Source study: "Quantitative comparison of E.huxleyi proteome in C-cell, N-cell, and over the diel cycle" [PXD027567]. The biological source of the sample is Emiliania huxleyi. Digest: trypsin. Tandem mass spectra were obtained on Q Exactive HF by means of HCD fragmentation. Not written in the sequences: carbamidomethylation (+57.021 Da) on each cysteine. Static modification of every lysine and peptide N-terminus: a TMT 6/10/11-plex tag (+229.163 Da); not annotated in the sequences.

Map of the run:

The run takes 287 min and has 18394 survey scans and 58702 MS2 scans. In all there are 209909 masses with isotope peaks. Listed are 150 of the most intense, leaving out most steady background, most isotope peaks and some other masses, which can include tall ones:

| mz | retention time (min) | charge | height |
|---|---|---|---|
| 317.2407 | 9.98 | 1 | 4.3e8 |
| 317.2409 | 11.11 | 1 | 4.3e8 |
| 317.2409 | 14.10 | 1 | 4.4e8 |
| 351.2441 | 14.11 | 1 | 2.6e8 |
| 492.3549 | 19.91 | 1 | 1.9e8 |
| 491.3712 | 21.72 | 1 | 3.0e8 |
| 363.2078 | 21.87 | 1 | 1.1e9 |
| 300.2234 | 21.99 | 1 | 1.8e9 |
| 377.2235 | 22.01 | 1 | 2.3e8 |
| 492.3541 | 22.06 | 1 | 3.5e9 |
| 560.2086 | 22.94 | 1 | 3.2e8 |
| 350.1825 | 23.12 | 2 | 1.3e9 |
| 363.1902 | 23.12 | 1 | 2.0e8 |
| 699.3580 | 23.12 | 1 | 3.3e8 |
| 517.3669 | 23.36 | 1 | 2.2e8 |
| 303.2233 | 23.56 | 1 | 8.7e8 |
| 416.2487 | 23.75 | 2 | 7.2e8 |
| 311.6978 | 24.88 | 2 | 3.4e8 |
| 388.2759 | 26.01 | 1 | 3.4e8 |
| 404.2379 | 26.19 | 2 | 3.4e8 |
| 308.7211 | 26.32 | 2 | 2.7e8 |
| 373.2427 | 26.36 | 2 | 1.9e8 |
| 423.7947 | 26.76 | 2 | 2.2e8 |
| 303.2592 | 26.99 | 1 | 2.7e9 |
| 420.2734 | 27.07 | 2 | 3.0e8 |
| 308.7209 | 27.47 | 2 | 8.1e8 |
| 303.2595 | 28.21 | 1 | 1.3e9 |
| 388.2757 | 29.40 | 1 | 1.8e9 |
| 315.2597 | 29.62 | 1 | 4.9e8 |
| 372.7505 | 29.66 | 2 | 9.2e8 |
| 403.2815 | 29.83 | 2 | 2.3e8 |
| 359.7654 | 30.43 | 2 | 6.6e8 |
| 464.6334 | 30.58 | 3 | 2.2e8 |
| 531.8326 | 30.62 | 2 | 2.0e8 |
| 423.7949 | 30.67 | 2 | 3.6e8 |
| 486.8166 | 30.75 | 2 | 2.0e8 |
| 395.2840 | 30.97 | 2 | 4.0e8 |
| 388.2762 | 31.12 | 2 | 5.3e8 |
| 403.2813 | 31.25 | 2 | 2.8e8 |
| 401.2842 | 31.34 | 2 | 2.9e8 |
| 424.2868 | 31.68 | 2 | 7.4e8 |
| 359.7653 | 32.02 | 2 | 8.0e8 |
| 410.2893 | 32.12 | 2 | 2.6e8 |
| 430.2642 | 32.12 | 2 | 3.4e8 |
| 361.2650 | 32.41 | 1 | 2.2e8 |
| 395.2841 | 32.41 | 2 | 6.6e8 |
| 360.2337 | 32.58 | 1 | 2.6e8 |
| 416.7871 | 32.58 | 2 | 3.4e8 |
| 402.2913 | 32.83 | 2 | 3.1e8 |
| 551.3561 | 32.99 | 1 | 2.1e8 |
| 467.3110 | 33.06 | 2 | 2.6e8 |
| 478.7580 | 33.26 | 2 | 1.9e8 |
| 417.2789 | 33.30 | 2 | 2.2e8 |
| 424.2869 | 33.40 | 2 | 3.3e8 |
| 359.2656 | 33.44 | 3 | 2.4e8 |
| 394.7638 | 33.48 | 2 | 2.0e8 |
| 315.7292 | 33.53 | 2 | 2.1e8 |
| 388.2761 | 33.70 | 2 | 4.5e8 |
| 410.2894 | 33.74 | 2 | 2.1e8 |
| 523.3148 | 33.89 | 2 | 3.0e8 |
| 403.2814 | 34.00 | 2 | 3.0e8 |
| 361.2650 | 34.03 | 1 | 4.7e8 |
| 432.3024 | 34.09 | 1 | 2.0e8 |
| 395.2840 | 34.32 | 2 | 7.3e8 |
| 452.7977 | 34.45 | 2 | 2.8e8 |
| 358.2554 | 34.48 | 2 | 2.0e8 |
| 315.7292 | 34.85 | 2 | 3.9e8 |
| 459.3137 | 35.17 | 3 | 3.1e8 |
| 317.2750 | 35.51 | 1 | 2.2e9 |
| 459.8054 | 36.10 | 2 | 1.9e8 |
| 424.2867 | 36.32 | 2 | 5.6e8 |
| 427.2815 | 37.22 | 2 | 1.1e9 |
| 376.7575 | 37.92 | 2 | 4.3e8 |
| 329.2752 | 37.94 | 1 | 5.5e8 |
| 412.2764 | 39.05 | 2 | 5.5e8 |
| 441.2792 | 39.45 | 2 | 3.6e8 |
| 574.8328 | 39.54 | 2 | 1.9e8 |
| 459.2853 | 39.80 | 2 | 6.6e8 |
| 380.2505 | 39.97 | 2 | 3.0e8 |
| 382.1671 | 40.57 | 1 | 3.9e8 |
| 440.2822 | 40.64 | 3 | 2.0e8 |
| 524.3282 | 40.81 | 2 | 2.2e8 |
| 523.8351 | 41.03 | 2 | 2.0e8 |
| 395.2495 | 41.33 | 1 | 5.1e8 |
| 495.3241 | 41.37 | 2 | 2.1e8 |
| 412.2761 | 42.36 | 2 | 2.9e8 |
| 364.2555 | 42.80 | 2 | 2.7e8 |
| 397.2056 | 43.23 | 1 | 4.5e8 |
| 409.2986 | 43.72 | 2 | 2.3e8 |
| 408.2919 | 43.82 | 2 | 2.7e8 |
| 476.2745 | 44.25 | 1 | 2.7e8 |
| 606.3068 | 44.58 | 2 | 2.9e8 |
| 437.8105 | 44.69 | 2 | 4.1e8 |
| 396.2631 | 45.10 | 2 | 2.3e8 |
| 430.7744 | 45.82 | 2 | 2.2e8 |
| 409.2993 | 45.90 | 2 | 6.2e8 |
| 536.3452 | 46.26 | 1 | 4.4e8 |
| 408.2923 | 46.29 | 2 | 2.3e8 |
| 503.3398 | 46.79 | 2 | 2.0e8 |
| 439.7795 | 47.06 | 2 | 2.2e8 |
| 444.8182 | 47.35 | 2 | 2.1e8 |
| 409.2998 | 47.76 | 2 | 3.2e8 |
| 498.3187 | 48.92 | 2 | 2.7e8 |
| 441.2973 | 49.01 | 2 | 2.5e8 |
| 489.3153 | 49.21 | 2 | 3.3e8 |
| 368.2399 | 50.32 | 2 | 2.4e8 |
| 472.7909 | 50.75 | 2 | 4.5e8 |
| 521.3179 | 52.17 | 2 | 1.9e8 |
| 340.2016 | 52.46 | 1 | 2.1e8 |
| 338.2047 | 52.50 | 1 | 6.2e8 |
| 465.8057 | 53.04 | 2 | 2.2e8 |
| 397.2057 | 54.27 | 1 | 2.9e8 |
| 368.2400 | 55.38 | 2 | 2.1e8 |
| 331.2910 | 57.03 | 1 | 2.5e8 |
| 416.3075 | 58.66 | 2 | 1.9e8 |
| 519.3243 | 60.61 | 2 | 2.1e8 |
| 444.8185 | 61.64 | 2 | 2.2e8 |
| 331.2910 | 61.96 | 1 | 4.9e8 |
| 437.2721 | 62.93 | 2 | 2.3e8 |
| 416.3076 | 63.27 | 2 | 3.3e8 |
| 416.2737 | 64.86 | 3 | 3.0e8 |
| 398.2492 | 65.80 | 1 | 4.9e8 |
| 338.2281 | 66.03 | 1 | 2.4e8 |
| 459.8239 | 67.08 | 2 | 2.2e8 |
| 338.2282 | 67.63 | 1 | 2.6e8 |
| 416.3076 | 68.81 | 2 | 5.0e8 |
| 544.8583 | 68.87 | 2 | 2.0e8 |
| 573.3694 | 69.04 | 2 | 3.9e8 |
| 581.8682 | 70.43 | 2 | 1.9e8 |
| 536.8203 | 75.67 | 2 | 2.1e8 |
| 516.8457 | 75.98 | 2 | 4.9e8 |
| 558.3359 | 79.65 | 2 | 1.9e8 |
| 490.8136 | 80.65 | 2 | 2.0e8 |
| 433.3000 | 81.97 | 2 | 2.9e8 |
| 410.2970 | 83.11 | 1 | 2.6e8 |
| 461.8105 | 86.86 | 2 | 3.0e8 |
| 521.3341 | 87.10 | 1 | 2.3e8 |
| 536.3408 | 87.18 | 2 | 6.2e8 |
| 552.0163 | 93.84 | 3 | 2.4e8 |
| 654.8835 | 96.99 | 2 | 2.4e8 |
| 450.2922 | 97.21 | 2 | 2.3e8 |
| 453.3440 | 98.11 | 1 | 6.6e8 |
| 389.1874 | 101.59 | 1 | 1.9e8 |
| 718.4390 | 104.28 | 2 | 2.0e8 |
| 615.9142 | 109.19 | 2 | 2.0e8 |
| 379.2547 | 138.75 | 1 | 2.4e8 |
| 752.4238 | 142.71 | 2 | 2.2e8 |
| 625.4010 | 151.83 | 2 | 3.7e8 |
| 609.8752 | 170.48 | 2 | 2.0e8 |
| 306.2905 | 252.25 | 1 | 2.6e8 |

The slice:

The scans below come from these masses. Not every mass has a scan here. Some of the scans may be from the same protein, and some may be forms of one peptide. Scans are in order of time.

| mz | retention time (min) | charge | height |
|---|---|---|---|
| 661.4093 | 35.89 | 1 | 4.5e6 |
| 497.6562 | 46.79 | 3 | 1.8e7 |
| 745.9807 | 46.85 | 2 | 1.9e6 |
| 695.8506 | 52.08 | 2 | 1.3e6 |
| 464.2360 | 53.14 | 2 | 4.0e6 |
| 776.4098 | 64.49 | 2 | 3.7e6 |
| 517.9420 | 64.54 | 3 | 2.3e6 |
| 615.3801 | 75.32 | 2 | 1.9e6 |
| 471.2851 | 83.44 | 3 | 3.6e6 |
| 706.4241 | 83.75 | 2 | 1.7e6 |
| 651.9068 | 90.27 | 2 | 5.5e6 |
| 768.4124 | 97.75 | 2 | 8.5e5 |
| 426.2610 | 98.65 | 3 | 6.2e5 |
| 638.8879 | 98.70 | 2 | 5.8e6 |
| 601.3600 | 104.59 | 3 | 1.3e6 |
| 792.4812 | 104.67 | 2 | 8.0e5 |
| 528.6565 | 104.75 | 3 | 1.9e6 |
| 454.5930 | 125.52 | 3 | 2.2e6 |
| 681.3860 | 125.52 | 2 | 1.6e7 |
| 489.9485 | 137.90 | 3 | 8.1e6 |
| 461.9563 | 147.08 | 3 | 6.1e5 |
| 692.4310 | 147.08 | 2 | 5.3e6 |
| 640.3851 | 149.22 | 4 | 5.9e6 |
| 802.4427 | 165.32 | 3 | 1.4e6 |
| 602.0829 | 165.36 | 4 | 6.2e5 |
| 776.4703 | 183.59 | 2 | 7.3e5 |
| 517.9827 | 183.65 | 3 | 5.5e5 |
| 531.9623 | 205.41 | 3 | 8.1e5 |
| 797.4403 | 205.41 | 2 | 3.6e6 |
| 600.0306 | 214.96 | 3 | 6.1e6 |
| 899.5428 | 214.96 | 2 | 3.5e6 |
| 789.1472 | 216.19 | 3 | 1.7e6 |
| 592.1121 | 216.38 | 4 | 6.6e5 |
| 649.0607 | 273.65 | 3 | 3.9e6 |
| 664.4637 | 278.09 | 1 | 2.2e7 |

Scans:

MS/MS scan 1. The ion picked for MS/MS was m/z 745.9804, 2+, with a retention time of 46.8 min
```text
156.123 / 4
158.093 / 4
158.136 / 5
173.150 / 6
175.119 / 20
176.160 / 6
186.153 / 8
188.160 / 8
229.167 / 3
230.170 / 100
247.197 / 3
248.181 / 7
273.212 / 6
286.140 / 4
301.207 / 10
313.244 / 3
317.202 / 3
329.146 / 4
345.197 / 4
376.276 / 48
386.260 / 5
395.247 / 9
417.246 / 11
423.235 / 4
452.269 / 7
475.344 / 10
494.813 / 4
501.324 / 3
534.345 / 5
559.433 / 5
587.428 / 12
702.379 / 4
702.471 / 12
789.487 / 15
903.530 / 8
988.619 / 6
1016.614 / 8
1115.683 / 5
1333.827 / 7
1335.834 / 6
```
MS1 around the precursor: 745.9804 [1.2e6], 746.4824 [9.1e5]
Best match: KSDNLVK (confidence 95%)
Protein: Nucleoside-diphosphate kinase (EMIHUDRAFT_239514, R1CLU3)
Assigned peaks: tag ion at 230.170, y1 at 376.276, b3 at 789.487, y4 at 702.471, b1 at 587.428, y2 at 475.344, b5 at 1016.614, b4 at 903.530, b4²⁺ at 452.269, a5 at 988.619, b6 at 1115.683, a1 at 559.433

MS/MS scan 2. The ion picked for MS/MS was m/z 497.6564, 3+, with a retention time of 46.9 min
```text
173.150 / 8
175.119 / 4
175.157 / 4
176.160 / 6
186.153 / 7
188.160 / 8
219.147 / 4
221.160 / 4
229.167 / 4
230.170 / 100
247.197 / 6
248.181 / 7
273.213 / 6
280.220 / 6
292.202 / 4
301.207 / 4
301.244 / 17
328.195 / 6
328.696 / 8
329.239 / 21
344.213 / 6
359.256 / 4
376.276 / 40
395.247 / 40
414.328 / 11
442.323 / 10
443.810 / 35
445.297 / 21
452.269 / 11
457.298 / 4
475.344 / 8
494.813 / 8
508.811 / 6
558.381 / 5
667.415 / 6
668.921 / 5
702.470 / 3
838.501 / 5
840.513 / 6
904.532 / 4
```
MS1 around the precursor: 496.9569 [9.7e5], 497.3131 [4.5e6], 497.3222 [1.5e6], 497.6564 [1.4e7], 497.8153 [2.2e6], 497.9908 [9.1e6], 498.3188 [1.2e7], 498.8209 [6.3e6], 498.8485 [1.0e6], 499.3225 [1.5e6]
Same neutral mass as scan 1, at another charge and at about the same time. Recurring here: that scan's b4²⁺, y1, y2 and y4.
Best match: KSDNLVK (confidence 99%)
Protein: Nucleoside-diphosphate kinase (EMIHUDRAFT_239514, R1CLU3)
Assigned peaks: tag ion at 230.170, y1 at 376.276, b3²⁺ at 395.247, b4²⁺ at 452.269, y2 at 475.344, b5²⁺ at 508.811, y6 at 904.532, y4 at 702.470

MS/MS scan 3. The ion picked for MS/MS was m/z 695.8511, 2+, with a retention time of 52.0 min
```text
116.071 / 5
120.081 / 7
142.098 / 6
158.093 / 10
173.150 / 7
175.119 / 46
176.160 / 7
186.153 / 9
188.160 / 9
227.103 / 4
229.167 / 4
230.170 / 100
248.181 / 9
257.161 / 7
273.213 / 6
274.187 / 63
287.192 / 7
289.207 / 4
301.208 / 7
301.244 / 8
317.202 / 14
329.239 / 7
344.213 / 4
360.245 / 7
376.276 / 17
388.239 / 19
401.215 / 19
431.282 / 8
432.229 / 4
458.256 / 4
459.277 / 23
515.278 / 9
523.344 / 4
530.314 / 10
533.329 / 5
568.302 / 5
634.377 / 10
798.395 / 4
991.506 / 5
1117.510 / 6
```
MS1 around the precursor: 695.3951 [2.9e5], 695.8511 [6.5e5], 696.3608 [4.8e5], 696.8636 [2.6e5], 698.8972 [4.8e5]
Best match: GGGGGPGEGFDVR (confidence 99%)
Protein: Uncharacterized protein (EMIHUDRAFT_65576, R1EF76)
Assigned peaks: tag ion at 230.170, y2 at 274.187, y1 at 175.119, y1-NH3 at 158.093, b5 at 515.278, y2-NH3 at 257.161, b1 at 287.192, imm(F) at 120.081, b11 at 1117.510, b2 at 344.213, b8 at 798.395, b4 at 458.256

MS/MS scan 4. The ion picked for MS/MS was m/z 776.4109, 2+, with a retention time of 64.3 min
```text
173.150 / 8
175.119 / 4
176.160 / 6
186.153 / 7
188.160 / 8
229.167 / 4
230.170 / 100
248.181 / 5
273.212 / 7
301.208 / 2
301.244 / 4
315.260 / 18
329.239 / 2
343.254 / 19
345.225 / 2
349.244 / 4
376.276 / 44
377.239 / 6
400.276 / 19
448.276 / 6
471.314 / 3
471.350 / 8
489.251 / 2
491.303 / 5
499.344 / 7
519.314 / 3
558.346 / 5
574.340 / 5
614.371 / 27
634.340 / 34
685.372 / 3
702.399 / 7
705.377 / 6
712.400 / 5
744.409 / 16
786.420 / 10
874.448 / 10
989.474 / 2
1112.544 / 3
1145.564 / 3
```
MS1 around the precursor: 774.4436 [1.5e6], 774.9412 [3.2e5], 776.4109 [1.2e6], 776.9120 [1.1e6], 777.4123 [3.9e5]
Best match: LGVDGDQM(+15.99)DK (confidence 99%)
Protein: Nucleoside-diphosphate kinase (EMIHUDRAFT_239514, R1CLU3)
Assigned peaks: tag ion at 230.170, y1 at 376.276, b4 at 614.371, b2 at 400.276, b1 at 343.254, a1 at 315.260, p-CH4SO²⁺ at 744.409, b6 at 786.420, y6-CH4SO at 874.448, a3 at 471.350, b3 at 499.344, y4-CH4SO at 702.399, y2 at 491.303, y3-CH4SO at 574.340, y9-CH4SO at 1145.564, b9-CH4SO at 1112.544, y7-CH4SO at 989.474

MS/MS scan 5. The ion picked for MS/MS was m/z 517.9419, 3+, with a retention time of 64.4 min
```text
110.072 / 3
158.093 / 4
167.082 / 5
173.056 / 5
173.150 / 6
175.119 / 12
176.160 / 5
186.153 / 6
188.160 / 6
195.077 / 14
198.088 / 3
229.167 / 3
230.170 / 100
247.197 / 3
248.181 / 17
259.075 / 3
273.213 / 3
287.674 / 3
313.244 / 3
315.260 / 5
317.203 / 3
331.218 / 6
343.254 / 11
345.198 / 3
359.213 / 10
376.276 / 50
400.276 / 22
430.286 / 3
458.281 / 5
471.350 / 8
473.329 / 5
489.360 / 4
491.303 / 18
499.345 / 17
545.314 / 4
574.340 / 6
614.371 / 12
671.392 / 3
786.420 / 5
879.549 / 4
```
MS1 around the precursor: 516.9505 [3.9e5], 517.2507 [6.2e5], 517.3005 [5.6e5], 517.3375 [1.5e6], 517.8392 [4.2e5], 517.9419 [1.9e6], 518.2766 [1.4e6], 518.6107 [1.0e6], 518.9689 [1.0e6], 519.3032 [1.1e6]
The same neutral mass as scan 4, in a different charge state and at about the same time. The peaks in common include that scan's b1, b2, b3, b4, b6, y1 and y2.
Best match: LGVDGDQM(+15.99)DK (confidence 99%)
Protein: Nucleoside-diphosphate kinase (EMIHUDRAFT_239514, R1CLU3)
Assigned peaks: tag ion at 230.170, y1 at 376.276, b2 at 400.276, y2 at 491.303, b3 at 499.345, b4 at 614.371, b1 at 343.254, a3 at 471.350, y3-CH4SO at 574.340, a1 at 315.260, b6 at 786.420, b5 at 671.392

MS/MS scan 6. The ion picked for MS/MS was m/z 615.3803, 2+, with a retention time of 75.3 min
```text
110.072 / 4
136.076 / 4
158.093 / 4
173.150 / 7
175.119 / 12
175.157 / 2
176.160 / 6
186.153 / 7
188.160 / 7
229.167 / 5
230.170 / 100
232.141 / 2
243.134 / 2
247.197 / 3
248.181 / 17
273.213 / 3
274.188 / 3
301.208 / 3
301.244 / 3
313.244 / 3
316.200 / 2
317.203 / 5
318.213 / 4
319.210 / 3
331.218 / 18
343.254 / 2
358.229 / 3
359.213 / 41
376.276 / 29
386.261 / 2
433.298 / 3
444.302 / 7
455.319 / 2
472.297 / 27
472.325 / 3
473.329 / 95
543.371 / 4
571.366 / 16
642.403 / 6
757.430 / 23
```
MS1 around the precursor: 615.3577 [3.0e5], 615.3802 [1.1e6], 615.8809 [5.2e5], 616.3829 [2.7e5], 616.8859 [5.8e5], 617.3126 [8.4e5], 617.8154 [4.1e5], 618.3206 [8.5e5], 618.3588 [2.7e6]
Best match: ELVADPK (confidence 99%)
Protein: Uncharacterized protein (EMIHUDRAFT_65576, R1EF76)
Assigned peaks: tag ion at 230.170, y2 at 473.329, b1 at 359.213, y1 at 376.276, b2 at 472.297, b5 at 757.430, a1 at 331.218, b3 at 571.366, a2 at 444.302, b4 at 642.403, a3 at 543.371, y2-H2O at 455.319

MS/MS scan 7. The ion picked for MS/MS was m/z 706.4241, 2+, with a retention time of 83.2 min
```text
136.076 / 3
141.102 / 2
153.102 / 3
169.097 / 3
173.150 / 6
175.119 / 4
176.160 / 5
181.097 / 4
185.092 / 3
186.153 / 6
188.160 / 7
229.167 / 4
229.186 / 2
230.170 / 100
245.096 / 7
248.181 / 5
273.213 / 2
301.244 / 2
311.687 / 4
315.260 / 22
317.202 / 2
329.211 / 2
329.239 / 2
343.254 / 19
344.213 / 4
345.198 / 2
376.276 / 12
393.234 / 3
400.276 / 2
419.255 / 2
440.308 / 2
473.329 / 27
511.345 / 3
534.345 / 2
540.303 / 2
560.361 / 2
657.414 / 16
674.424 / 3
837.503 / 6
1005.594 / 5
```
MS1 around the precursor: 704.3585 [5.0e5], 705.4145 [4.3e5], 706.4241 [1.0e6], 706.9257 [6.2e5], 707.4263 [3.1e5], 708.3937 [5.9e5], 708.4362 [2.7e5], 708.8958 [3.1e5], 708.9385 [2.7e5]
Best match: IPAPM(+15.99)PSPK (confidence 99%)
Protein: Nucleoside-diphosphate kinase (EMIHUDRAFT_239514, R1CLU3)
Assigned peaks: tag ion at 230.170, y2 at 473.329, a1 at 315.260, b1 at 343.254, y4 at 657.414, y1 at 376.276, y6-CH4SO at 837.503, y8-CH4SO at 1005.594, b3 at 511.345, p-CH4SO²⁺ at 674.424, y4²⁺ at 329.211, y3 at 560.361, b2 at 440.308

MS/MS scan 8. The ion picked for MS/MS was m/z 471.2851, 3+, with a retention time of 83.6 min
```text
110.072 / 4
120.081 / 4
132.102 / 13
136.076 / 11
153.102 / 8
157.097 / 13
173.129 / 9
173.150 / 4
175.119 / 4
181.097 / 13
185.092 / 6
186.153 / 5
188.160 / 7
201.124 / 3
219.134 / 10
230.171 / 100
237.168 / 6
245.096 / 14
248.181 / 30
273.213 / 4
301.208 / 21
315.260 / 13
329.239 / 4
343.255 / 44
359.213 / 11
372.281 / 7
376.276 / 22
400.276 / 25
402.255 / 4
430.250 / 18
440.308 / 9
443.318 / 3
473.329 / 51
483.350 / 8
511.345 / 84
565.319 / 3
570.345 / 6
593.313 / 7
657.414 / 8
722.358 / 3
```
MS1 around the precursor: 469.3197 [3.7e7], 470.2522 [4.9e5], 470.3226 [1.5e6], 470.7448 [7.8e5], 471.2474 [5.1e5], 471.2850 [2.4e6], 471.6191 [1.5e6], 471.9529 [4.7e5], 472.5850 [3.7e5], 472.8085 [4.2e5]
Same neutral mass as scan 7, at another charge and at about the same time. Shared peaks include scan 7's b1, b2, b3, y1, y2 and y4.
Best match: IPAPM(+15.99)PSPK (confidence 99%)
Protein: Nucleoside-diphosphate kinase (EMIHUDRAFT_239514, R1CLU3)
Assigned peaks: tag ion at 230.171, b3 at 511.345, y2 at 473.329, b1 at 343.255, y1 at 376.276, a1 at 315.260, b2 at 440.308, a3 at 483.350, y4 at 657.414, y2²⁺ at 237.168

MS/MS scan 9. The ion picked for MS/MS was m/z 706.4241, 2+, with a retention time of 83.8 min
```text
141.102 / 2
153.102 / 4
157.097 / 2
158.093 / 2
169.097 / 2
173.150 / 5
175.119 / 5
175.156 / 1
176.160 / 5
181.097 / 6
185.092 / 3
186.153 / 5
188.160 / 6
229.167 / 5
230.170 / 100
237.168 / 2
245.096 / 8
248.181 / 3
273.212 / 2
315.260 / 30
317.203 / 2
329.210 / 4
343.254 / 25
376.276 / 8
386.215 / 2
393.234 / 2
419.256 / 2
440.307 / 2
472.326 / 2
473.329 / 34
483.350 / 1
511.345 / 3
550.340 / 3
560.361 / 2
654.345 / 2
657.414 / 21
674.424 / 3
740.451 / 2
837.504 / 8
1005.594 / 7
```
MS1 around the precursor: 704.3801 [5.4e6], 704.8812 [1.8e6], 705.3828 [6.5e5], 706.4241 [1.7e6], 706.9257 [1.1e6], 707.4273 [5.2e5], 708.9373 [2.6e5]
Same precursor as scan 7. The peaks in common include that scan's b1, b2, b3, y1, y2, y3, y4 and y4²⁺.
Best match: IPAPM(+15.99)PSPK (confidence 99%)
Protein: Nucleoside-diphosphate kinase (EMIHUDRAFT_239514, R1CLU3)
Assigned peaks: tag ion at 230.170, y2 at 473.329, a1 at 315.260, b1 at 343.254, y4 at 657.414, y1 at 376.276, y6-CH4SO at 837.504, y8-CH4SO at 1005.594, y4²⁺ at 329.210, b3 at 511.345, p-CH4SO²⁺ at 674.424, b2 at 440.307, y3 at 560.361, y5-CH4SO at 740.451, a3 at 483.350

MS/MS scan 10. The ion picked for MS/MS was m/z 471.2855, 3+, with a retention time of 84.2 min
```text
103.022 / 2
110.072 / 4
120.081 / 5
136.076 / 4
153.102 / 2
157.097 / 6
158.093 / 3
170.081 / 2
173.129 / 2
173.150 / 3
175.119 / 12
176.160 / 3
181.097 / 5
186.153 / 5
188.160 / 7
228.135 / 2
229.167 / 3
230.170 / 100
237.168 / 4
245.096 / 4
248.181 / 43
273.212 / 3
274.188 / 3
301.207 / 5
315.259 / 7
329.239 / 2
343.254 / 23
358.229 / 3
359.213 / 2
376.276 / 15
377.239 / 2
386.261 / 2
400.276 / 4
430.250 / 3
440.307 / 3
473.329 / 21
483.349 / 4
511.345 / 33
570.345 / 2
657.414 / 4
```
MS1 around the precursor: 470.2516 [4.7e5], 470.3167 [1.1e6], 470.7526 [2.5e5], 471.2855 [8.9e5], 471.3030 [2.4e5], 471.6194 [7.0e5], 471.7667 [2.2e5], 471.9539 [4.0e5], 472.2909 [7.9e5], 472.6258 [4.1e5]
The same neutral mass as scan 7, in a different charge state. Recurring here: scan 7's b1, b2, b3, y1, y2 and y4.
Best match: IPAPM(+15.99)PSPK (confidence 99%)
Protein: Nucleoside-diphosphate kinase (EMIHUDRAFT_239514, R1CLU3)
Assigned peaks: tag ion at 230.170, b3 at 511.345, b1 at 343.254, y2 at 473.329, y1 at 376.276, a1 at 315.259, a3 at 483.349, y4 at 657.414, y2²⁺ at 237.168, b2 at 440.307

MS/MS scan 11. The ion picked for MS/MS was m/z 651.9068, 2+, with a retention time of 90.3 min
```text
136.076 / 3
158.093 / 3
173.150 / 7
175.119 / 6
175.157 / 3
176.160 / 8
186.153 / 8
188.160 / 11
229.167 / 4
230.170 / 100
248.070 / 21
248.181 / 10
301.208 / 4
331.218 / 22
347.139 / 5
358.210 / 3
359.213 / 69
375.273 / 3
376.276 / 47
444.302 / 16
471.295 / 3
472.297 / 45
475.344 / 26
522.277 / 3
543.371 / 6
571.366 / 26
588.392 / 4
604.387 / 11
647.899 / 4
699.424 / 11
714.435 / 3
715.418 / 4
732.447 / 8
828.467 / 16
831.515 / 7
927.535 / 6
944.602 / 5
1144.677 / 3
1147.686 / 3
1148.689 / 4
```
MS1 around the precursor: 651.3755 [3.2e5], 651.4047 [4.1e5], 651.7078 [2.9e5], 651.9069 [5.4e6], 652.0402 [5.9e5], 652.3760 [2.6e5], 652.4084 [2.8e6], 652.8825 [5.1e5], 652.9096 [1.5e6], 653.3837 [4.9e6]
Best match: ELVQEVK (confidence 99%)
Protein: Probable enoyl-CoA hydratase, mitochondrial (EHUX00137_LOCUS20619, A0A7S3SID0)
Assigned peaks: tag ion at 230.170, b1 at 359.213, y1 at 376.276, b2 at 472.297, y2 at 475.344, b3 at 571.366, a1 at 331.218, a2 at 444.302, b5 at 828.467, b4 at 699.424, y3 at 604.387, y4 at 732.447, y5 at 831.515, a3 at 543.371, b6 at 927.535, y6 at 944.602, y4-NH3 at 715.418, y4-NH3²⁺ at 358.210, y4-H2O at 714.435

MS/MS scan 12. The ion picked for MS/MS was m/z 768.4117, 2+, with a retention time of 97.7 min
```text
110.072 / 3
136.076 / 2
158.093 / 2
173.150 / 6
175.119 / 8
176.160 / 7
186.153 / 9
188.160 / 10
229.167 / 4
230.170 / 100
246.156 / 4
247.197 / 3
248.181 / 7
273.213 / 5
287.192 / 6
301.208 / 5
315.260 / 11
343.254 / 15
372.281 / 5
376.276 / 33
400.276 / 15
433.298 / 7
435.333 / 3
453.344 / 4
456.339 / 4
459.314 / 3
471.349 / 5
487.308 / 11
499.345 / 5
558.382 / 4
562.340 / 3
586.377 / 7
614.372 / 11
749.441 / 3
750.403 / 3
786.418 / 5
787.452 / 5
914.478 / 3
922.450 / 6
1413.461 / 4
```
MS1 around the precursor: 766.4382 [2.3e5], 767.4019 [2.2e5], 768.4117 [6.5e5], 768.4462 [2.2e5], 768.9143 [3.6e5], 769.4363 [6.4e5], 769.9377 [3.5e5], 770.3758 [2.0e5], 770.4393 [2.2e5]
Relative to scan 5, this peptide measures about 16.00 Da lighter. Recurring here: that scan's b1, b2, b3, b4, b6 and y1.
Best match: LGVDGDQMDK (confidence 99%)
Protein: Nucleoside-diphosphate kinase (EMIHUDRAFT_239514, R1CLU3)
Assigned peaks: tag ion at 230.170, y1 at 376.276, b1 at 343.254, b2 at 400.276, b4 at 614.372, a1 at 315.260, a4 at 586.377, y6 at 922.450, a3 at 471.349, a2 at 372.281, b3 at 499.345, b6 at 786.418, y4 at 750.403, b7 at 914.478

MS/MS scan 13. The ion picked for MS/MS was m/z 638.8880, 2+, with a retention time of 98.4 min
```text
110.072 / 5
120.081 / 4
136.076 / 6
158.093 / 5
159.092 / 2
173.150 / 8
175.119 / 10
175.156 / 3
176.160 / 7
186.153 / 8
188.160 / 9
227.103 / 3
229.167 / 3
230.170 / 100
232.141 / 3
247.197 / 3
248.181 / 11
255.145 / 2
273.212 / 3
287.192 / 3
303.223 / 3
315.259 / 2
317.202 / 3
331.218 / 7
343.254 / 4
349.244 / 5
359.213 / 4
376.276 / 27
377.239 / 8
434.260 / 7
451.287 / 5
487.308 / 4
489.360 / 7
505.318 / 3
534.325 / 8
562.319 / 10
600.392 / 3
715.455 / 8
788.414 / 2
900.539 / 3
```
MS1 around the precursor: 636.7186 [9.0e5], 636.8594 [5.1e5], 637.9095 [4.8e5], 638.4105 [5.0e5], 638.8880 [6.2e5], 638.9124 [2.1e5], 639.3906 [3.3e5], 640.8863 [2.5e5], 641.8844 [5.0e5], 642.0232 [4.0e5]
Best match: FGQPEIK (confidence 95%)
Protein: Probable enoyl-CoA hydratase, mitochondrial (EHUX00137_LOCUS20619, A0A7S3SID0)
Assigned peaks: tag ion at 230.170, y1 at 376.276, b3 at 562.319, y4 at 715.455, b1 at 377.239, a3 at 534.325, y2 at 489.360, b2 at 434.260, a1 at 349.244, imm(F) at 120.081, y6 at 900.539, y3-H2O at 600.392, b5 at 788.414

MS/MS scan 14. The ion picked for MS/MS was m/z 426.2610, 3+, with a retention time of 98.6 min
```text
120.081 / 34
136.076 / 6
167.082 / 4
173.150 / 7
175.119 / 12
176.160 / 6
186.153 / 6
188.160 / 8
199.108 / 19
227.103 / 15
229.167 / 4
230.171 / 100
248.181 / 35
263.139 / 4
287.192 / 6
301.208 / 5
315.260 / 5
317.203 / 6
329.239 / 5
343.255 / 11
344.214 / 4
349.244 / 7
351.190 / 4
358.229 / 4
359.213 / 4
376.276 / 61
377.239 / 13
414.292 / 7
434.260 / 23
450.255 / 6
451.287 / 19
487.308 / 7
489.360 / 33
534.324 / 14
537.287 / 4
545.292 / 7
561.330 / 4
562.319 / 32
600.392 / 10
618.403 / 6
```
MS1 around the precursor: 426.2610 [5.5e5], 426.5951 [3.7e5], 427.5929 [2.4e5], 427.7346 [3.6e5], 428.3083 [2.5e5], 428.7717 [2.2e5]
The same neutral mass as scan 13, in a different charge state and at about the same time. Recurring here: scan 13's b1, b2, b3, y1 and y2.
Best match: FGQPEIK (confidence 99%)
Protein: Probable enoyl-CoA hydratase, mitochondrial (EHUX00137_LOCUS20619, A0A7S3SID0)
Assigned peaks: tag ion at 230.171, y1 at 376.276, imm(F) at 120.081, y2 at 489.360, b3 at 562.319, b2 at 434.260, int PE-CO at 199.108, int PE at 227.103, a3 at 534.324, b1 at 377.239, y3-H2O at 600.392, a1 at 349.244, b3-NH3 at 545.292, y3 at 618.403, y4²⁺ at 358.229

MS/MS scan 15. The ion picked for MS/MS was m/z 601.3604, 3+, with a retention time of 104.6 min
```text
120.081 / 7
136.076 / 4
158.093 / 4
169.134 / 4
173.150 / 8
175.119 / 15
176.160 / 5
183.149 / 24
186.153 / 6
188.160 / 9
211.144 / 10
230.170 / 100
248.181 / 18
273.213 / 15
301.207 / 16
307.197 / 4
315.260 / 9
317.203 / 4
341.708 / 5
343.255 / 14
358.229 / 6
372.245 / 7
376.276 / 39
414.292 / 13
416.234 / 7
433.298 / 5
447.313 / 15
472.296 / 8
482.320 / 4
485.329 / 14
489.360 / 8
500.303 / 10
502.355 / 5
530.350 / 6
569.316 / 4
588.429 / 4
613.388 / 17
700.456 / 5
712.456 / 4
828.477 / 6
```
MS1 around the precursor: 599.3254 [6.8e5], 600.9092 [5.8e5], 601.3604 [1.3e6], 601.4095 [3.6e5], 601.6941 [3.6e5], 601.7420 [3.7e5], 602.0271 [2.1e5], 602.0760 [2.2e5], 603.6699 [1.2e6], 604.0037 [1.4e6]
Best match: IAAQSQPIVAM(+15.99)AK (confidence 99%)
Protein: Probable enoyl-CoA hydratase, mitochondrial (EHUX00137_LOCUS20619, A0A7S3SID0)
Assigned peaks: tag ion at 230.170, y1 at 376.276, b4 at 613.388, y2 at 447.313, b3 at 485.329, b1 at 343.255, b2 at 414.292, a1 at 315.260, y3-CH4SO at 530.350, b6 at 828.477, y5-CH4SO at 700.456

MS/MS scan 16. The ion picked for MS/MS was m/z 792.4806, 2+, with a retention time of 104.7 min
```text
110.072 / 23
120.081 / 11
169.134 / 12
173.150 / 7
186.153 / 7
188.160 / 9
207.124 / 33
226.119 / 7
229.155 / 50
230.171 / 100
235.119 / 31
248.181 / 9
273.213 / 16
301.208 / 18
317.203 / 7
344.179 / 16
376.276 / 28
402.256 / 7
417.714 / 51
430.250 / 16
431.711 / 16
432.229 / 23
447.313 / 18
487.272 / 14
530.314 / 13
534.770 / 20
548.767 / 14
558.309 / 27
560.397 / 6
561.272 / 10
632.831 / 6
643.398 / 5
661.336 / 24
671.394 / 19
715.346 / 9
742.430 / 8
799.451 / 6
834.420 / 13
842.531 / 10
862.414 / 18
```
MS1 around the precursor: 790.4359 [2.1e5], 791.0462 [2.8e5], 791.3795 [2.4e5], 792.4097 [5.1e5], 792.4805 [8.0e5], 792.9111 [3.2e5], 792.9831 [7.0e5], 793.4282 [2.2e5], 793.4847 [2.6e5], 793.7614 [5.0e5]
Best match: AEGALAGPQIAK (confidence 99%)
Protein: Nucleoside-diphosphate kinase (EMIHUDRAFT_239514, R1CLU3)
Assigned peaks: tag ion at 230.171, y1 at 376.276, b4 at 558.309, b5 at 671.394, b1 at 301.208, y2 at 447.313, a1 at 273.213, b2 at 430.250, b3 at 487.272, a4 at 530.314, y6 at 842.531, b6 at 742.430, a2 at 402.256, int AGP at 226.119, y3 at 560.397, b7 at 799.451, a5 at 643.398

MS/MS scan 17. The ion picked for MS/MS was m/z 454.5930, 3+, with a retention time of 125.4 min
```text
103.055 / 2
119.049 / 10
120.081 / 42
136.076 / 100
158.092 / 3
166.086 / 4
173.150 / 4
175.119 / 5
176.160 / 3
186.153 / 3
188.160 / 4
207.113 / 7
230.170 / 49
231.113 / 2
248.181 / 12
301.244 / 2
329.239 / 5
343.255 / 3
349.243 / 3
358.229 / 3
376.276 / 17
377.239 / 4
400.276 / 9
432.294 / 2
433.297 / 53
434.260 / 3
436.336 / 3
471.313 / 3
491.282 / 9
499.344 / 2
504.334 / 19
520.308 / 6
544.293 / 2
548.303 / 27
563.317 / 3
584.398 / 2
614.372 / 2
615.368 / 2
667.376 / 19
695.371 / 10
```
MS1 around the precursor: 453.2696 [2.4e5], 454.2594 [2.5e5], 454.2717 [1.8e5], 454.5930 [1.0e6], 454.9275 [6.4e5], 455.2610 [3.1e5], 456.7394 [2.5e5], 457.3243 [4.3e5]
Best match: FGGGFYAGK (confidence 99%)
Protein: Nucleoside-diphosphate kinase (EMIHUDRAFT_239514, R1CLU3)
Assigned peaks: imm(Y) at 136.076, y2 at 433.297, tag ion at 230.170, imm(F) at 120.081, b4 at 548.303, a5 at 667.376, y3 at 504.334, y1 at 376.276, b5 at 695.371, b3 at 491.282, a4 at 520.308, b1 at 377.239, b2 at 434.260, a1 at 349.243

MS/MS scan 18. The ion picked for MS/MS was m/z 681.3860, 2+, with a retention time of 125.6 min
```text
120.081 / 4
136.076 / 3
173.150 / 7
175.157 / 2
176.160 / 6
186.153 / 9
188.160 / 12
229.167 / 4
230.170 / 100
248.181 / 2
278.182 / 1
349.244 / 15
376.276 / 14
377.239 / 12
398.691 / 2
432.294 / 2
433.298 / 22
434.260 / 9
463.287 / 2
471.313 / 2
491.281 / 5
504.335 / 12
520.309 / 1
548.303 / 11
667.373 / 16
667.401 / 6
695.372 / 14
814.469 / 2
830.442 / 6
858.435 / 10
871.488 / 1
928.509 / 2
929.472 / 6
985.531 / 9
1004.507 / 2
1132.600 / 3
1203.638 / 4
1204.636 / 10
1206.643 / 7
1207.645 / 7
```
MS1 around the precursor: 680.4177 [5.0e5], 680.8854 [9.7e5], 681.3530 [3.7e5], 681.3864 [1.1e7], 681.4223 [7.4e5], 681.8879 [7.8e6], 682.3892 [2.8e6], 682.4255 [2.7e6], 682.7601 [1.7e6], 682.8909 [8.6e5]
Same neutral mass as scan 17, in a different charge state and at about the same time. Shared peaks include that scan's b1, b2, b3, b4, b5, y1, y2 and y3.
Best match: FGGGFYAGK (confidence 99%)
Protein: Nucleoside-diphosphate kinase (EMIHUDRAFT_239514, R1CLU3)
Assigned peaks: tag ion at 230.170, y2 at 433.298, a5 at 667.373, a1 at 349.244, b5 at 695.372, y1 at 376.276, y3 at 504.335, b1 at 377.239, b4 at 548.303, b6 at 858.435, b2 at 434.260, y8 at 985.531, b7 at 929.472, y4 at 667.401, a6 at 830.442, b3 at 491.281, imm(F) at 120.081, imm(Y) at 136.076, y7 at 928.509, a3 at 463.287, y5 at 814.469, y6 at 871.488, a4 at 520.309

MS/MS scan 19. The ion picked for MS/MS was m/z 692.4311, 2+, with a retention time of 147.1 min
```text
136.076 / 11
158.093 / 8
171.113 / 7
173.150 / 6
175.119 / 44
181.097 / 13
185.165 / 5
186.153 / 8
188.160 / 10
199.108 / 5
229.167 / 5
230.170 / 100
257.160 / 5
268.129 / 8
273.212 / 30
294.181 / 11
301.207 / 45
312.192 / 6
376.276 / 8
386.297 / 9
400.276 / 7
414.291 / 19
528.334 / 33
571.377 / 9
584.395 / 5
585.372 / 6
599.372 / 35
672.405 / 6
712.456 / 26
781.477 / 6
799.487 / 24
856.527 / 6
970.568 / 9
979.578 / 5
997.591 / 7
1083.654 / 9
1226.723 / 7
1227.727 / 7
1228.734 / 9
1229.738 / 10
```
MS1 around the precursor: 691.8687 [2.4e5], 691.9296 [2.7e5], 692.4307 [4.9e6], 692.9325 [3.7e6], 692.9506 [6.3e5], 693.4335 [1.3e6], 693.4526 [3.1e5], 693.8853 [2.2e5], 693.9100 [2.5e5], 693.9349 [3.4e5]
Best match: ALNALSPTLVR (confidence 99%)
Protein: Probable enoyl-CoA hydratase, mitochondrial (EHUX00137_LOCUS20619, A0A7S3SID0)
Assigned peaks: tag ion at 230.170, b1 at 301.207, y1 at 175.119, b4 at 599.372, b3 at 528.334, a1 at 273.212, b5 at 712.456, b6 at 799.487, b2 at 414.291, int PT-H2O at 181.097, int PTL-H2O at 294.181, a4 at 571.377, a2 at 386.297, y9 at 970.568, y10 at 1083.654, y1-NH3 at 158.093, b8 at 997.591, int PT-CO at 171.113, b6-H2O at 781.477, int PTL at 312.192, y5 at 585.372, y6 at 672.405, y8 at 856.527, int PT at 199.108, b8-H2O at 979.578, y2-NH3 at 257.160

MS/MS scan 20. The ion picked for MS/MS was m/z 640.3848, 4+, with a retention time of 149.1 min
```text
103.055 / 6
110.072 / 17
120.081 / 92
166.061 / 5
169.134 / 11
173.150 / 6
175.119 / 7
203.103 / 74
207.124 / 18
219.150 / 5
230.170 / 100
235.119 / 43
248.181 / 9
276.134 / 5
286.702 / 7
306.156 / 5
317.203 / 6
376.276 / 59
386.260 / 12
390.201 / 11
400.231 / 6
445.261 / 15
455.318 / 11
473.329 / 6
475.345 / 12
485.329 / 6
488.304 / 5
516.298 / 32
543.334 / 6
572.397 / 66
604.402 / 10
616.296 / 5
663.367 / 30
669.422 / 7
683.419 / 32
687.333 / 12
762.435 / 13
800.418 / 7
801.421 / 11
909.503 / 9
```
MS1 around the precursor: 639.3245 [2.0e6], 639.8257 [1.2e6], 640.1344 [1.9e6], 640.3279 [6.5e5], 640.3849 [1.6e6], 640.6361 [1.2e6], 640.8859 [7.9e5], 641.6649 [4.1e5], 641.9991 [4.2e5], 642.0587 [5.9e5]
Best match: SQAFVFVKPHAVTDPVK at M+1 (confidence 99%)
Protein: Nucleoside-diphosphate kinase (EMIHUDRAFT_239514, R1CLU3)
Assigned peaks: tag ion at 230.170, imm(F) at 120.081, y3 at 572.397, y1 at 376.276, int PH at 235.119, b3 at 516.298, b8²⁺ at 683.419, b4 at 663.367, int PH-CO at 207.124, imm(H) at 110.072, b2 at 445.261, b5 at 762.435, y2 at 475.345, int KP at 455.318, int FVK at 604.402, b6 at 909.503, y3²⁺ at 286.702, b1 at 317.203, a3 at 488.304, int PHA at 306.156

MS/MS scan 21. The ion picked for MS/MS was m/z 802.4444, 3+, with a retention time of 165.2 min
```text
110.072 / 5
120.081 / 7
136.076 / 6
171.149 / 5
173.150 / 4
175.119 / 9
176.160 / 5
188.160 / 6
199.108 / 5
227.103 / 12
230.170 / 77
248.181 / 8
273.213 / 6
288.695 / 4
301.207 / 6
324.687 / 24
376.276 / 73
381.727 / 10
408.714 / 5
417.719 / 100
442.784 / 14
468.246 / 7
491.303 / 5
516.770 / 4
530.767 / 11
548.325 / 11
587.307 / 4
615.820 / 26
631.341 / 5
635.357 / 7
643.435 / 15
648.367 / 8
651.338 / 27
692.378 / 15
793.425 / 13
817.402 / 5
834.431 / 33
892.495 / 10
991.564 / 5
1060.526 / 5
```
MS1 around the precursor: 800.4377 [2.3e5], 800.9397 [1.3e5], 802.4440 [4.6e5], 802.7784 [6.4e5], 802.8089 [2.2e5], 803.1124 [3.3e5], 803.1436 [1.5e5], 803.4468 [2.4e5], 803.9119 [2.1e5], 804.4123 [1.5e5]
Best match: RFDADPEIGAIVVTGSGDK (confidence 99%)
Protein: Probable enoyl-CoA hydratase, mitochondrial (EHUX00137_LOCUS20619, A0A7S3SID0)
Assigned peaks: b5²⁺ at 417.719, tag ion at 230.170, y1 at 376.276, b5 at 834.431, b10²⁺ at 651.338, b9²⁺ at 615.820, b3²⁺ at 324.687, y5 at 692.378, y6 at 793.425, int PE at 227.103, y3 at 548.325, b7²⁺ at 530.767, y7 at 892.495, b3 at 648.367, imm(F) at 120.081, y4 at 635.357, int PEIGA at 468.246, b3-NH3 at 631.341, int PE-CO at 199.108, y8 at 991.564, y2 at 491.303, b5-H2O²⁺ at 408.714, b5-NH3 at 817.402, b7 at 1060.526, b8²⁺ at 587.307

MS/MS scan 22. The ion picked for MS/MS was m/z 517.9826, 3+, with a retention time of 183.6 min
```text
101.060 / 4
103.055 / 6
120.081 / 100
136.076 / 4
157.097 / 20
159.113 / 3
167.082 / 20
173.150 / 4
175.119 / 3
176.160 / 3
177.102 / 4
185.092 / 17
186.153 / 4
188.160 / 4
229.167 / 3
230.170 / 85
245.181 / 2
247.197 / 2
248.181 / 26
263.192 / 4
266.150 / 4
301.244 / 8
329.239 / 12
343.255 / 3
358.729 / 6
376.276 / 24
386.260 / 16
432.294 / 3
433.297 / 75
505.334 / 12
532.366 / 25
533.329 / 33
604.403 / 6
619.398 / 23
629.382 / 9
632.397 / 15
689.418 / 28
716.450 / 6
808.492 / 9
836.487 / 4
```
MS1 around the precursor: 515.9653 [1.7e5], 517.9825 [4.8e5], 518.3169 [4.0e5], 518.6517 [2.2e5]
Best match: VGFVGFPSVGK (confidence 99%)
Protein: Uncharacterized protein (EMIHUDRAFT_65576, R1EF76)
Assigned peaks: imm(F) at 120.081, tag ion at 230.170, y2 at 433.297, b3 at 533.329, b5 at 689.418, y3 at 532.366, y1 at 376.276, y4 at 619.398, int VG at 157.097, int PS-H2O at 167.082, int PS at 185.092, b2 at 386.260, b4 at 632.397, a3 at 505.334, b1 at 329.239, a6 at 808.492, a1 at 301.244, y5 at 716.450, y5²⁺ at 358.729, a4 at 604.403, b6 at 836.487

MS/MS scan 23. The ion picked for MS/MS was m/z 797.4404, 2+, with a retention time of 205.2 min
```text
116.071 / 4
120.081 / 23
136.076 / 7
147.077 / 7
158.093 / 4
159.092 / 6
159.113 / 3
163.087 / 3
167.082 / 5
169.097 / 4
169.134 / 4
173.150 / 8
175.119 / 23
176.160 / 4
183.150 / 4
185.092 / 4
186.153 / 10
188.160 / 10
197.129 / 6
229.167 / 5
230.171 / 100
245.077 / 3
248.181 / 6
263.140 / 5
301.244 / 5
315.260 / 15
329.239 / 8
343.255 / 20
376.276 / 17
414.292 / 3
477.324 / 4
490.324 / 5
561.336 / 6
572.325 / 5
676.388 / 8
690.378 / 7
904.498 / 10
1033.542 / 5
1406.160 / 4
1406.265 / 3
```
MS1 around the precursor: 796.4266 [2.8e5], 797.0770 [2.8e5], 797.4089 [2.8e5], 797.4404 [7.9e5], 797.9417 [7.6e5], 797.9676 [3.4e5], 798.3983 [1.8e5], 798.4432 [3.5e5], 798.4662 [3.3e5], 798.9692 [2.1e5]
Best match: LFGELDELSSVR (confidence 99%)
Protein: Probable enoyl-CoA hydratase, mitochondrial (EHUX00137_LOCUS20619, A0A7S3SID0)
Assigned peaks: tag ion at 230.171, y1 at 175.119, imm(F) at 120.081, b1 at 343.255, a1 at 315.260, b6 at 904.498, b4 at 676.388, y6 at 690.378, y5 at 561.336, b7 at 1033.542, b2 at 490.324, y1-NH3 at 158.093

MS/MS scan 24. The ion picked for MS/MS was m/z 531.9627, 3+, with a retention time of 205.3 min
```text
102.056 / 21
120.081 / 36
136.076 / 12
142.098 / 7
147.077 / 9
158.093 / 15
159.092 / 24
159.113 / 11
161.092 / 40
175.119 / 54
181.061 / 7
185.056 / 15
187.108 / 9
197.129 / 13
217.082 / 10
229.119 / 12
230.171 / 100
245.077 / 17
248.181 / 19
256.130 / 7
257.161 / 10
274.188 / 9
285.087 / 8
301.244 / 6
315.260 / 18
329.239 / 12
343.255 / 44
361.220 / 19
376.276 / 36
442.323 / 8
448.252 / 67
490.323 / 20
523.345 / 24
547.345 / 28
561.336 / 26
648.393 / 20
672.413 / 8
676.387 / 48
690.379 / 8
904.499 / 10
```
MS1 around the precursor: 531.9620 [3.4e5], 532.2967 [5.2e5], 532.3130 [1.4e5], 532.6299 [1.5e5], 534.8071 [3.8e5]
The same neutral mass as scan 23, at another charge and at about the same time. Recurring here: that scan's b1, b2, b4, b6, y1, y5 and y6.
Best match: LFGELDELSSVR (confidence 99%)
Protein: Probable enoyl-CoA hydratase, mitochondrial (EHUX00137_LOCUS20619, A0A7S3SID0)
Assigned peaks: tag ion at 230.171, y4 at 448.252, y1 at 175.119, b4 at 676.387, b1 at 343.255, imm(F) at 120.081, b3 at 547.345, y5 at 561.336, imm(E) at 102.056, b2 at 490.323, a4 at 648.393, y3 at 361.220, a1 at 315.260, int DE at 245.077, y1-NH3 at 158.093, int LD at 229.119, int SV-CO at 159.113, int DE-CO at 217.082, b6 at 904.499, y2-NH3 at 257.161, y2 at 274.188, int SV at 187.108, y6 at 690.379

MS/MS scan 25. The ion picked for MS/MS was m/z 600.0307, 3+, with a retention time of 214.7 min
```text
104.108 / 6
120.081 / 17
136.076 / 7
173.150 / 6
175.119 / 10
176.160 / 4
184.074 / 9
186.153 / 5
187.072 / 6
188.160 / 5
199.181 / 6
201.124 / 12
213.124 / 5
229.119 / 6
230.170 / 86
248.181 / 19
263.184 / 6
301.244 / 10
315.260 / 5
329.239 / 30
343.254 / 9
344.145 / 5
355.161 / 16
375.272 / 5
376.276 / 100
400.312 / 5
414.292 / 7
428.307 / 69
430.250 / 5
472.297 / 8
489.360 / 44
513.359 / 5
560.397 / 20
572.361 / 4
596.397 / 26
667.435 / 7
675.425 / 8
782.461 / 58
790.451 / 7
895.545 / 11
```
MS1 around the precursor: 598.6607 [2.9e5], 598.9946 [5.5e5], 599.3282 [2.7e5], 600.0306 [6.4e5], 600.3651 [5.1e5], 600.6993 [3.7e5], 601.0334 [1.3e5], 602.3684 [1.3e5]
Best match: VVPAADLLDDALK (confidence 99%)
Protein: Probable enoyl-CoA hydratase, mitochondrial (EHUX00137_LOCUS20619, A0A7S3SID0)
Assigned peaks: y1 at 376.276, tag ion at 230.170, b2 at 428.307, b6 at 782.461, y2 at 489.360, b1 at 329.239, b4 at 596.397, y3 at 560.397, int PAAD at 355.161, int DL-CO at 201.124, b7 at 895.545, a1 at 301.244, y4 at 675.425, y5 at 790.451, b5 at 667.435, int DL at 229.119, int AD at 187.072, int LDD at 344.145, a2 at 400.312

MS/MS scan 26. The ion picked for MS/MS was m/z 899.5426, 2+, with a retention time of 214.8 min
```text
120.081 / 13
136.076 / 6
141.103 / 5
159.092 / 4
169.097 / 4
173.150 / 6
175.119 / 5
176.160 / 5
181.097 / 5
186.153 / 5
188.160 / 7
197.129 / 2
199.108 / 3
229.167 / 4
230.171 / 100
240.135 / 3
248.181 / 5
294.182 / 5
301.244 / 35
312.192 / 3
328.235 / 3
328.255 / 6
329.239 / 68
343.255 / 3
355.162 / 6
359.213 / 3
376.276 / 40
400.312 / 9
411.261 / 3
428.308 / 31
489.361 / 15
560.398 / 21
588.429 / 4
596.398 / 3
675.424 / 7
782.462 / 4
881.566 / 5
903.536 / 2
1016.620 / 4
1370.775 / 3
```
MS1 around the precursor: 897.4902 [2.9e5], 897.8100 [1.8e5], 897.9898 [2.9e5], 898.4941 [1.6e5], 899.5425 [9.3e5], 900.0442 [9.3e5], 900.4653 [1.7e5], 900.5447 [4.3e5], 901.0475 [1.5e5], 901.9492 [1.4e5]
The same neutral mass as scan 25, at another charge and at about the same time. The peaks in common include that scan's b1, b2, b4, b6, y1, y2, y3 and y4.
Best match: VVPAADLLDDALK (confidence 99%)
Protein: Probable enoyl-CoA hydratase, mitochondrial (EHUX00137_LOCUS20619, A0A7S3SID0)
Assigned peaks: tag ion at 230.171, b1 at 329.239, y1 at 376.276, a1 at 301.244, b2 at 428.308, y3 at 560.398, y2 at 489.361, a2 at 400.312, y4 at 675.424, int PAAD at 355.162, int PA-CO at 141.103, int PA at 169.097, b6 at 782.462, y7 at 1016.620, int PAA at 240.135, y11 at 1370.775, b4 at 596.398, int VP at 197.129, y6 at 903.536

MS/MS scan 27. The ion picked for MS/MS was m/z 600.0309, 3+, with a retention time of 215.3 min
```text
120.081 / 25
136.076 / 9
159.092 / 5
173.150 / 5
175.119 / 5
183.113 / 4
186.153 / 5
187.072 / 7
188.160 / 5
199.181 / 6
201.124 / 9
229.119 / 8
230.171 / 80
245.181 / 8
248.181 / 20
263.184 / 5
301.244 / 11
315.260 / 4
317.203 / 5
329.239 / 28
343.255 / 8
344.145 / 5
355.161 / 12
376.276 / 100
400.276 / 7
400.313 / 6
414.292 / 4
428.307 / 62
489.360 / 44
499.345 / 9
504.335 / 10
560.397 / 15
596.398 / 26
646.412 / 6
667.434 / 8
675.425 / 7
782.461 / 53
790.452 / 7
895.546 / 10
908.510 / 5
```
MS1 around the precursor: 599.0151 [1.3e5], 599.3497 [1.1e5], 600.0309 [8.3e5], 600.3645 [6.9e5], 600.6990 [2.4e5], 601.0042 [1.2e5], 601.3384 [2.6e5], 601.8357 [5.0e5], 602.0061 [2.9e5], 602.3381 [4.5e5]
Same neutral mass as scan 26, at another charge and at about the same time. Recurring here: that scan's b1, b2, b4, b6, y1, y2, y3 and y4.
Best match: VVPAADLLDDALK (confidence 99%)
Protein: Probable enoyl-CoA hydratase, mitochondrial (EHUX00137_LOCUS20619, A0A7S3SID0)
Assigned peaks: y1 at 376.276, tag ion at 230.171, b2 at 428.307, b6 at 782.461, y2 at 489.360, b1 at 329.239, b4 at 596.398, y3 at 560.397, int PAAD at 355.161, a1 at 301.244, b7 at 895.546, int DL-CO at 201.124, int DL at 229.119, y2²⁺ at 245.181, b5 at 667.434, int AD at 187.072, y5 at 790.452, y4 at 675.425, a2 at 400.313, int LDD at 344.145

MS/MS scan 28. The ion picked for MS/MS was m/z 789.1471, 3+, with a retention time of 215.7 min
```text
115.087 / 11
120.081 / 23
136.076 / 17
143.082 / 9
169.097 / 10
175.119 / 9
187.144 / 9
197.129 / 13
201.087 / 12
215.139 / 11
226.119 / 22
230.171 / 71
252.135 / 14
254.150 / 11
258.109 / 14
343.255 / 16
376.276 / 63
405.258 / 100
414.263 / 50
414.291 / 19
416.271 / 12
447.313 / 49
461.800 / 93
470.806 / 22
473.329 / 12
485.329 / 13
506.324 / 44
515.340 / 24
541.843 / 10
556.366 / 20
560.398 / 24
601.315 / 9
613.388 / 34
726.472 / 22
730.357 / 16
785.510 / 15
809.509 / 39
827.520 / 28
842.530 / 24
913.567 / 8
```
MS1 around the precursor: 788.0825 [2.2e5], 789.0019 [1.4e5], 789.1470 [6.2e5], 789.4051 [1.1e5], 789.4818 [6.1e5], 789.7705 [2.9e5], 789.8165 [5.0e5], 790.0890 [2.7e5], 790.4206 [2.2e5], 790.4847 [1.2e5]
Relative to scan 16, the neutral mass is about 781.47 Da heavier. The peaks in common include scan 16's y1, y2, y3 and y6.
Best match: LAAAGITIAAEGALAGPQIAK (confidence 99%)
Protein: Nucleoside-diphosphate kinase (EMIHUDRAFT_239514, R1CLU3)
Assigned peaks: tag ion at 230.171, y1 at 376.276, y2 at 447.313, b7-H2O at 809.509, b5 at 613.388, b7 at 827.520, y3 at 560.398, y6 at 842.530, b6 at 726.472, int AGP at 226.119, b4 at 556.366, b2 at 414.291, b1 at 343.255, y5 at 785.510, int AEG at 258.109, b3 at 485.329, y7 at 913.567

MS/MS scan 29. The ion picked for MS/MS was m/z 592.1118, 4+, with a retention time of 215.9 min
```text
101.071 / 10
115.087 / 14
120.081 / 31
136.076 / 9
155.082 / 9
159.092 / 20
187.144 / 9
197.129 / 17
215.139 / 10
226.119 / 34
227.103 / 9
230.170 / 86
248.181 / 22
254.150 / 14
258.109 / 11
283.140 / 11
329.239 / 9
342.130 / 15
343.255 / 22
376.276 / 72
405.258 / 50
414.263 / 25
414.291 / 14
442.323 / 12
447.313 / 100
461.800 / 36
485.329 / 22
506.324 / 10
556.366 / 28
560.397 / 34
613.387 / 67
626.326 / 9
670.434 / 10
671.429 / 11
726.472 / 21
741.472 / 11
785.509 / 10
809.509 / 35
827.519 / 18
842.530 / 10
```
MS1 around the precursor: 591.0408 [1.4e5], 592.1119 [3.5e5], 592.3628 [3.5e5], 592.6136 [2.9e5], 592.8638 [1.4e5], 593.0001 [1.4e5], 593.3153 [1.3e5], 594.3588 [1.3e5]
The same neutral mass as scan 28, at another charge and at about the same time. Recurring here: that scan's b5, b6, b7, y1, y2, y3, y5 and y6.
Best match: LAAAGITIAAEGALAGPQIAK (confidence 99%)
Protein: Nucleoside-diphosphate kinase (EMIHUDRAFT_239514, R1CLU3)
Assigned peaks: y2 at 447.313, tag ion at 230.170, y1 at 376.276, b5 at 613.387, b7-H2O at 809.509, y3 at 560.397, int PQ at 226.119, b4 at 556.366, b1 at 343.255, b3 at 485.329, b6 at 726.472, b7 at 827.519, int IT-H2O at 197.129, b2 at 414.291, y4-NH3 at 671.429, int AEG at 258.109, int GPQ at 283.140, imm(Q) at 101.071, y6 at 842.530, int IT at 215.139, y5 at 785.509, int GP at 155.082, int IT-CO at 187.144

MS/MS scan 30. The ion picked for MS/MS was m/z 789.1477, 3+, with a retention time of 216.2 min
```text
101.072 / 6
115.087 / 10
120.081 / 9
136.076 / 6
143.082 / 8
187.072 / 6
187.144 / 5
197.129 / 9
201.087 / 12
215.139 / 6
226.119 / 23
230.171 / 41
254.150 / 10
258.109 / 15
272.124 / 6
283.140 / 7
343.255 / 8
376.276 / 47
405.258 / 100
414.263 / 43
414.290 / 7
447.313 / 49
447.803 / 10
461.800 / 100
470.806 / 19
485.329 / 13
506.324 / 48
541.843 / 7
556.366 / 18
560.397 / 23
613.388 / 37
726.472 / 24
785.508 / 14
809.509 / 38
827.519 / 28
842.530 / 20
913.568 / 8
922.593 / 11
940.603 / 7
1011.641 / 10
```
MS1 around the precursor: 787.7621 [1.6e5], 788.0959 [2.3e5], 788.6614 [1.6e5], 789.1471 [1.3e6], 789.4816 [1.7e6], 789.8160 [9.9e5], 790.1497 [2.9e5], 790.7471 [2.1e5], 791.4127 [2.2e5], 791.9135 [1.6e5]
The same precursor as scan 28. Shared peaks include that scan's b6, b7, y1, y2, y3, y5, y6 and y7.
Best match: LAAAGITIAAEGALAGPQIAK (confidence 99%)
Protein: Nucleoside-diphosphate kinase (EMIHUDRAFT_239514, R1CLU3)
Assigned peaks: y2 at 447.313, y1 at 376.276, tag ion at 230.171, b7-H2O at 809.509, b5 at 613.388, b7 at 827.519, b6 at 726.472, y3 at 560.397, int PQ at 226.119, y6 at 842.530, b4 at 556.366, int AEG at 258.109, y5 at 785.508, b3 at 485.329, int AE at 201.087, b8-H2O at 922.593, int AA-CO at 115.087, b9 at 1011.641, int IT-H2O at 197.129, int AA at 143.082, b1 at 343.255, y7 at 913.568, b2 at 414.290, int GPQ at 283.140, b8 at 940.603, int EG at 187.072, imm(Q) at 101.072, int AAE at 272.124, int IT at 215.139, int IT-CO at 187.144

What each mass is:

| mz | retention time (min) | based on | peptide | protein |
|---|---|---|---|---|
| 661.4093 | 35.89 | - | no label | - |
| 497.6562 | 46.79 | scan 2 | KSDNLVK | Nucleoside-diphosphate kinase (R1CLU3) |
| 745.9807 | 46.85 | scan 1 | KSDNLVK | Nucleoside-diphosphate kinase (R1CLU3) |
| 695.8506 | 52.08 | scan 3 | GGGGGPGEGFDVR | Uncharacterized protein (R1EF76) |
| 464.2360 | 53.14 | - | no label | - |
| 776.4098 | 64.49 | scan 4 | LGVDGDQM(+15.99)DK | Nucleoside-diphosphate kinase (R1CLU3) |
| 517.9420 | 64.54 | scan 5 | LGVDGDQM(+15.99)DK | Nucleoside-diphosphate kinase (R1CLU3) |
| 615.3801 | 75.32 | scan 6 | ELVADPK | Uncharacterized protein (R1EF76) |
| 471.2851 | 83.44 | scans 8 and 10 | IPAPM(+15.99)PSPK | Nucleoside-diphosphate kinase (R1CLU3) |
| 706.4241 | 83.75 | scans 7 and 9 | IPAPM(+15.99)PSPK | Nucleoside-diphosphate kinase (R1CLU3) |
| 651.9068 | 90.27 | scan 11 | ELVQEVK | Probable enoyl-CoA hydratase, mitochondrial (A0A7S3SID0) |
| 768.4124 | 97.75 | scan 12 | LGVDGDQMDK | Nucleoside-diphosphate kinase (R1CLU3) |
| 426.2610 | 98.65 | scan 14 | FGQPEIK | Probable enoyl-CoA hydratase, mitochondrial (A0A7S3SID0) |
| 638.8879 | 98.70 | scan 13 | FGQPEIK | Probable enoyl-CoA hydratase, mitochondrial (A0A7S3SID0) |
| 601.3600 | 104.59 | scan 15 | IAAQSQPIVAM(+15.99)AK | Probable enoyl-CoA hydratase, mitochondrial (A0A7S3SID0) |
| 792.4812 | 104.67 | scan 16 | AEGALAGPQIAK | Nucleoside-diphosphate kinase (R1CLU3) |
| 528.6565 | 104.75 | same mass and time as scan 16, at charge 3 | AEGALAGPQIAK | Nucleoside-diphosphate kinase (R1CLU3) |
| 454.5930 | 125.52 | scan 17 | FGGGFYAGK | Nucleoside-diphosphate kinase (R1CLU3) |
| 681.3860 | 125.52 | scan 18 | FGGGFYAGK | Nucleoside-diphosphate kinase (R1CLU3) |
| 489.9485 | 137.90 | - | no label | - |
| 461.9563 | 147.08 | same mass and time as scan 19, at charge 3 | ALNALSPTLVR | Probable enoyl-CoA hydratase, mitochondrial (A0A7S3SID0) |
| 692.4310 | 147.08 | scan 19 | ALNALSPTLVR | Probable enoyl-CoA hydratase, mitochondrial (A0A7S3SID0) |
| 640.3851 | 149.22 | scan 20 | SQAFVFVKPHAVTDPVK at M+1 | Nucleoside-diphosphate kinase (R1CLU3) |
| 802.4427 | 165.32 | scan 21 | RFDADPEIGAIVVTGSGDK | Probable enoyl-CoA hydratase, mitochondrial (A0A7S3SID0) |
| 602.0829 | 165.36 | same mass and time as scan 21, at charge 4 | RFDADPEIGAIVVTGSGDK | Probable enoyl-CoA hydratase, mitochondrial (A0A7S3SID0) |
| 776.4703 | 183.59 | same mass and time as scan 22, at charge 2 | VGFVGFPSVGK | Uncharacterized protein (R1EF76) |
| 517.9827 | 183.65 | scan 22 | VGFVGFPSVGK | Uncharacterized protein (R1EF76) |
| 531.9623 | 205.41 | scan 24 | LFGELDELSSVR | Probable enoyl-CoA hydratase, mitochondrial (A0A7S3SID0) |
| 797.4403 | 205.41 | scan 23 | LFGELDELSSVR | Probable enoyl-CoA hydratase, mitochondrial (A0A7S3SID0) |
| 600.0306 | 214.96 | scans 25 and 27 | VVPAADLLDDALK | Probable enoyl-CoA hydratase, mitochondrial (A0A7S3SID0) |
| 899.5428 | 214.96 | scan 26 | VVPAADLLDDALK | Probable enoyl-CoA hydratase, mitochondrial (A0A7S3SID0) |
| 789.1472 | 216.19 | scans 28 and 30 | LAAAGITIAAEGALAGPQIAK | Nucleoside-diphosphate kinase (R1CLU3) |
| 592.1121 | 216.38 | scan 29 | LAAAGITIAAEGALAGPQIAK | Nucleoside-diphosphate kinase (R1CLU3) |
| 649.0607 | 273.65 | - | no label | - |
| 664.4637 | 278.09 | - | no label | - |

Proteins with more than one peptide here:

- Scans 1, 2, 4, 5, 7, 8, 9, 10, 12, 16, 17, 18, 20, 28, 29 and 30: 7 peptides of Nucleoside-diphosphate kinase (EMIHUDRAFT_239514, R1CLU3). These scans cover residues 189-205, 212-232, 242-251 and 258-282 of its 317 residues.
- Scans 3, 6 and 22: 3 peptides of Uncharacterized protein (EMIHUDRAFT_65576, R1EF76). These scans cover residues 40-59 and 66-76 of its 417 residues.
- Scans 11, 13, 14, 15, 19, 21, 23, 24, 25, 26 and 27: 7 peptides of Probable enoyl-CoA hydratase, mitochondrial (EHUX00137_LOCUS20619, A0A7S3SID0). These scans cover residues 69-105, 129-140, 173-179, 225-237 and 242-254 of its 303 residues.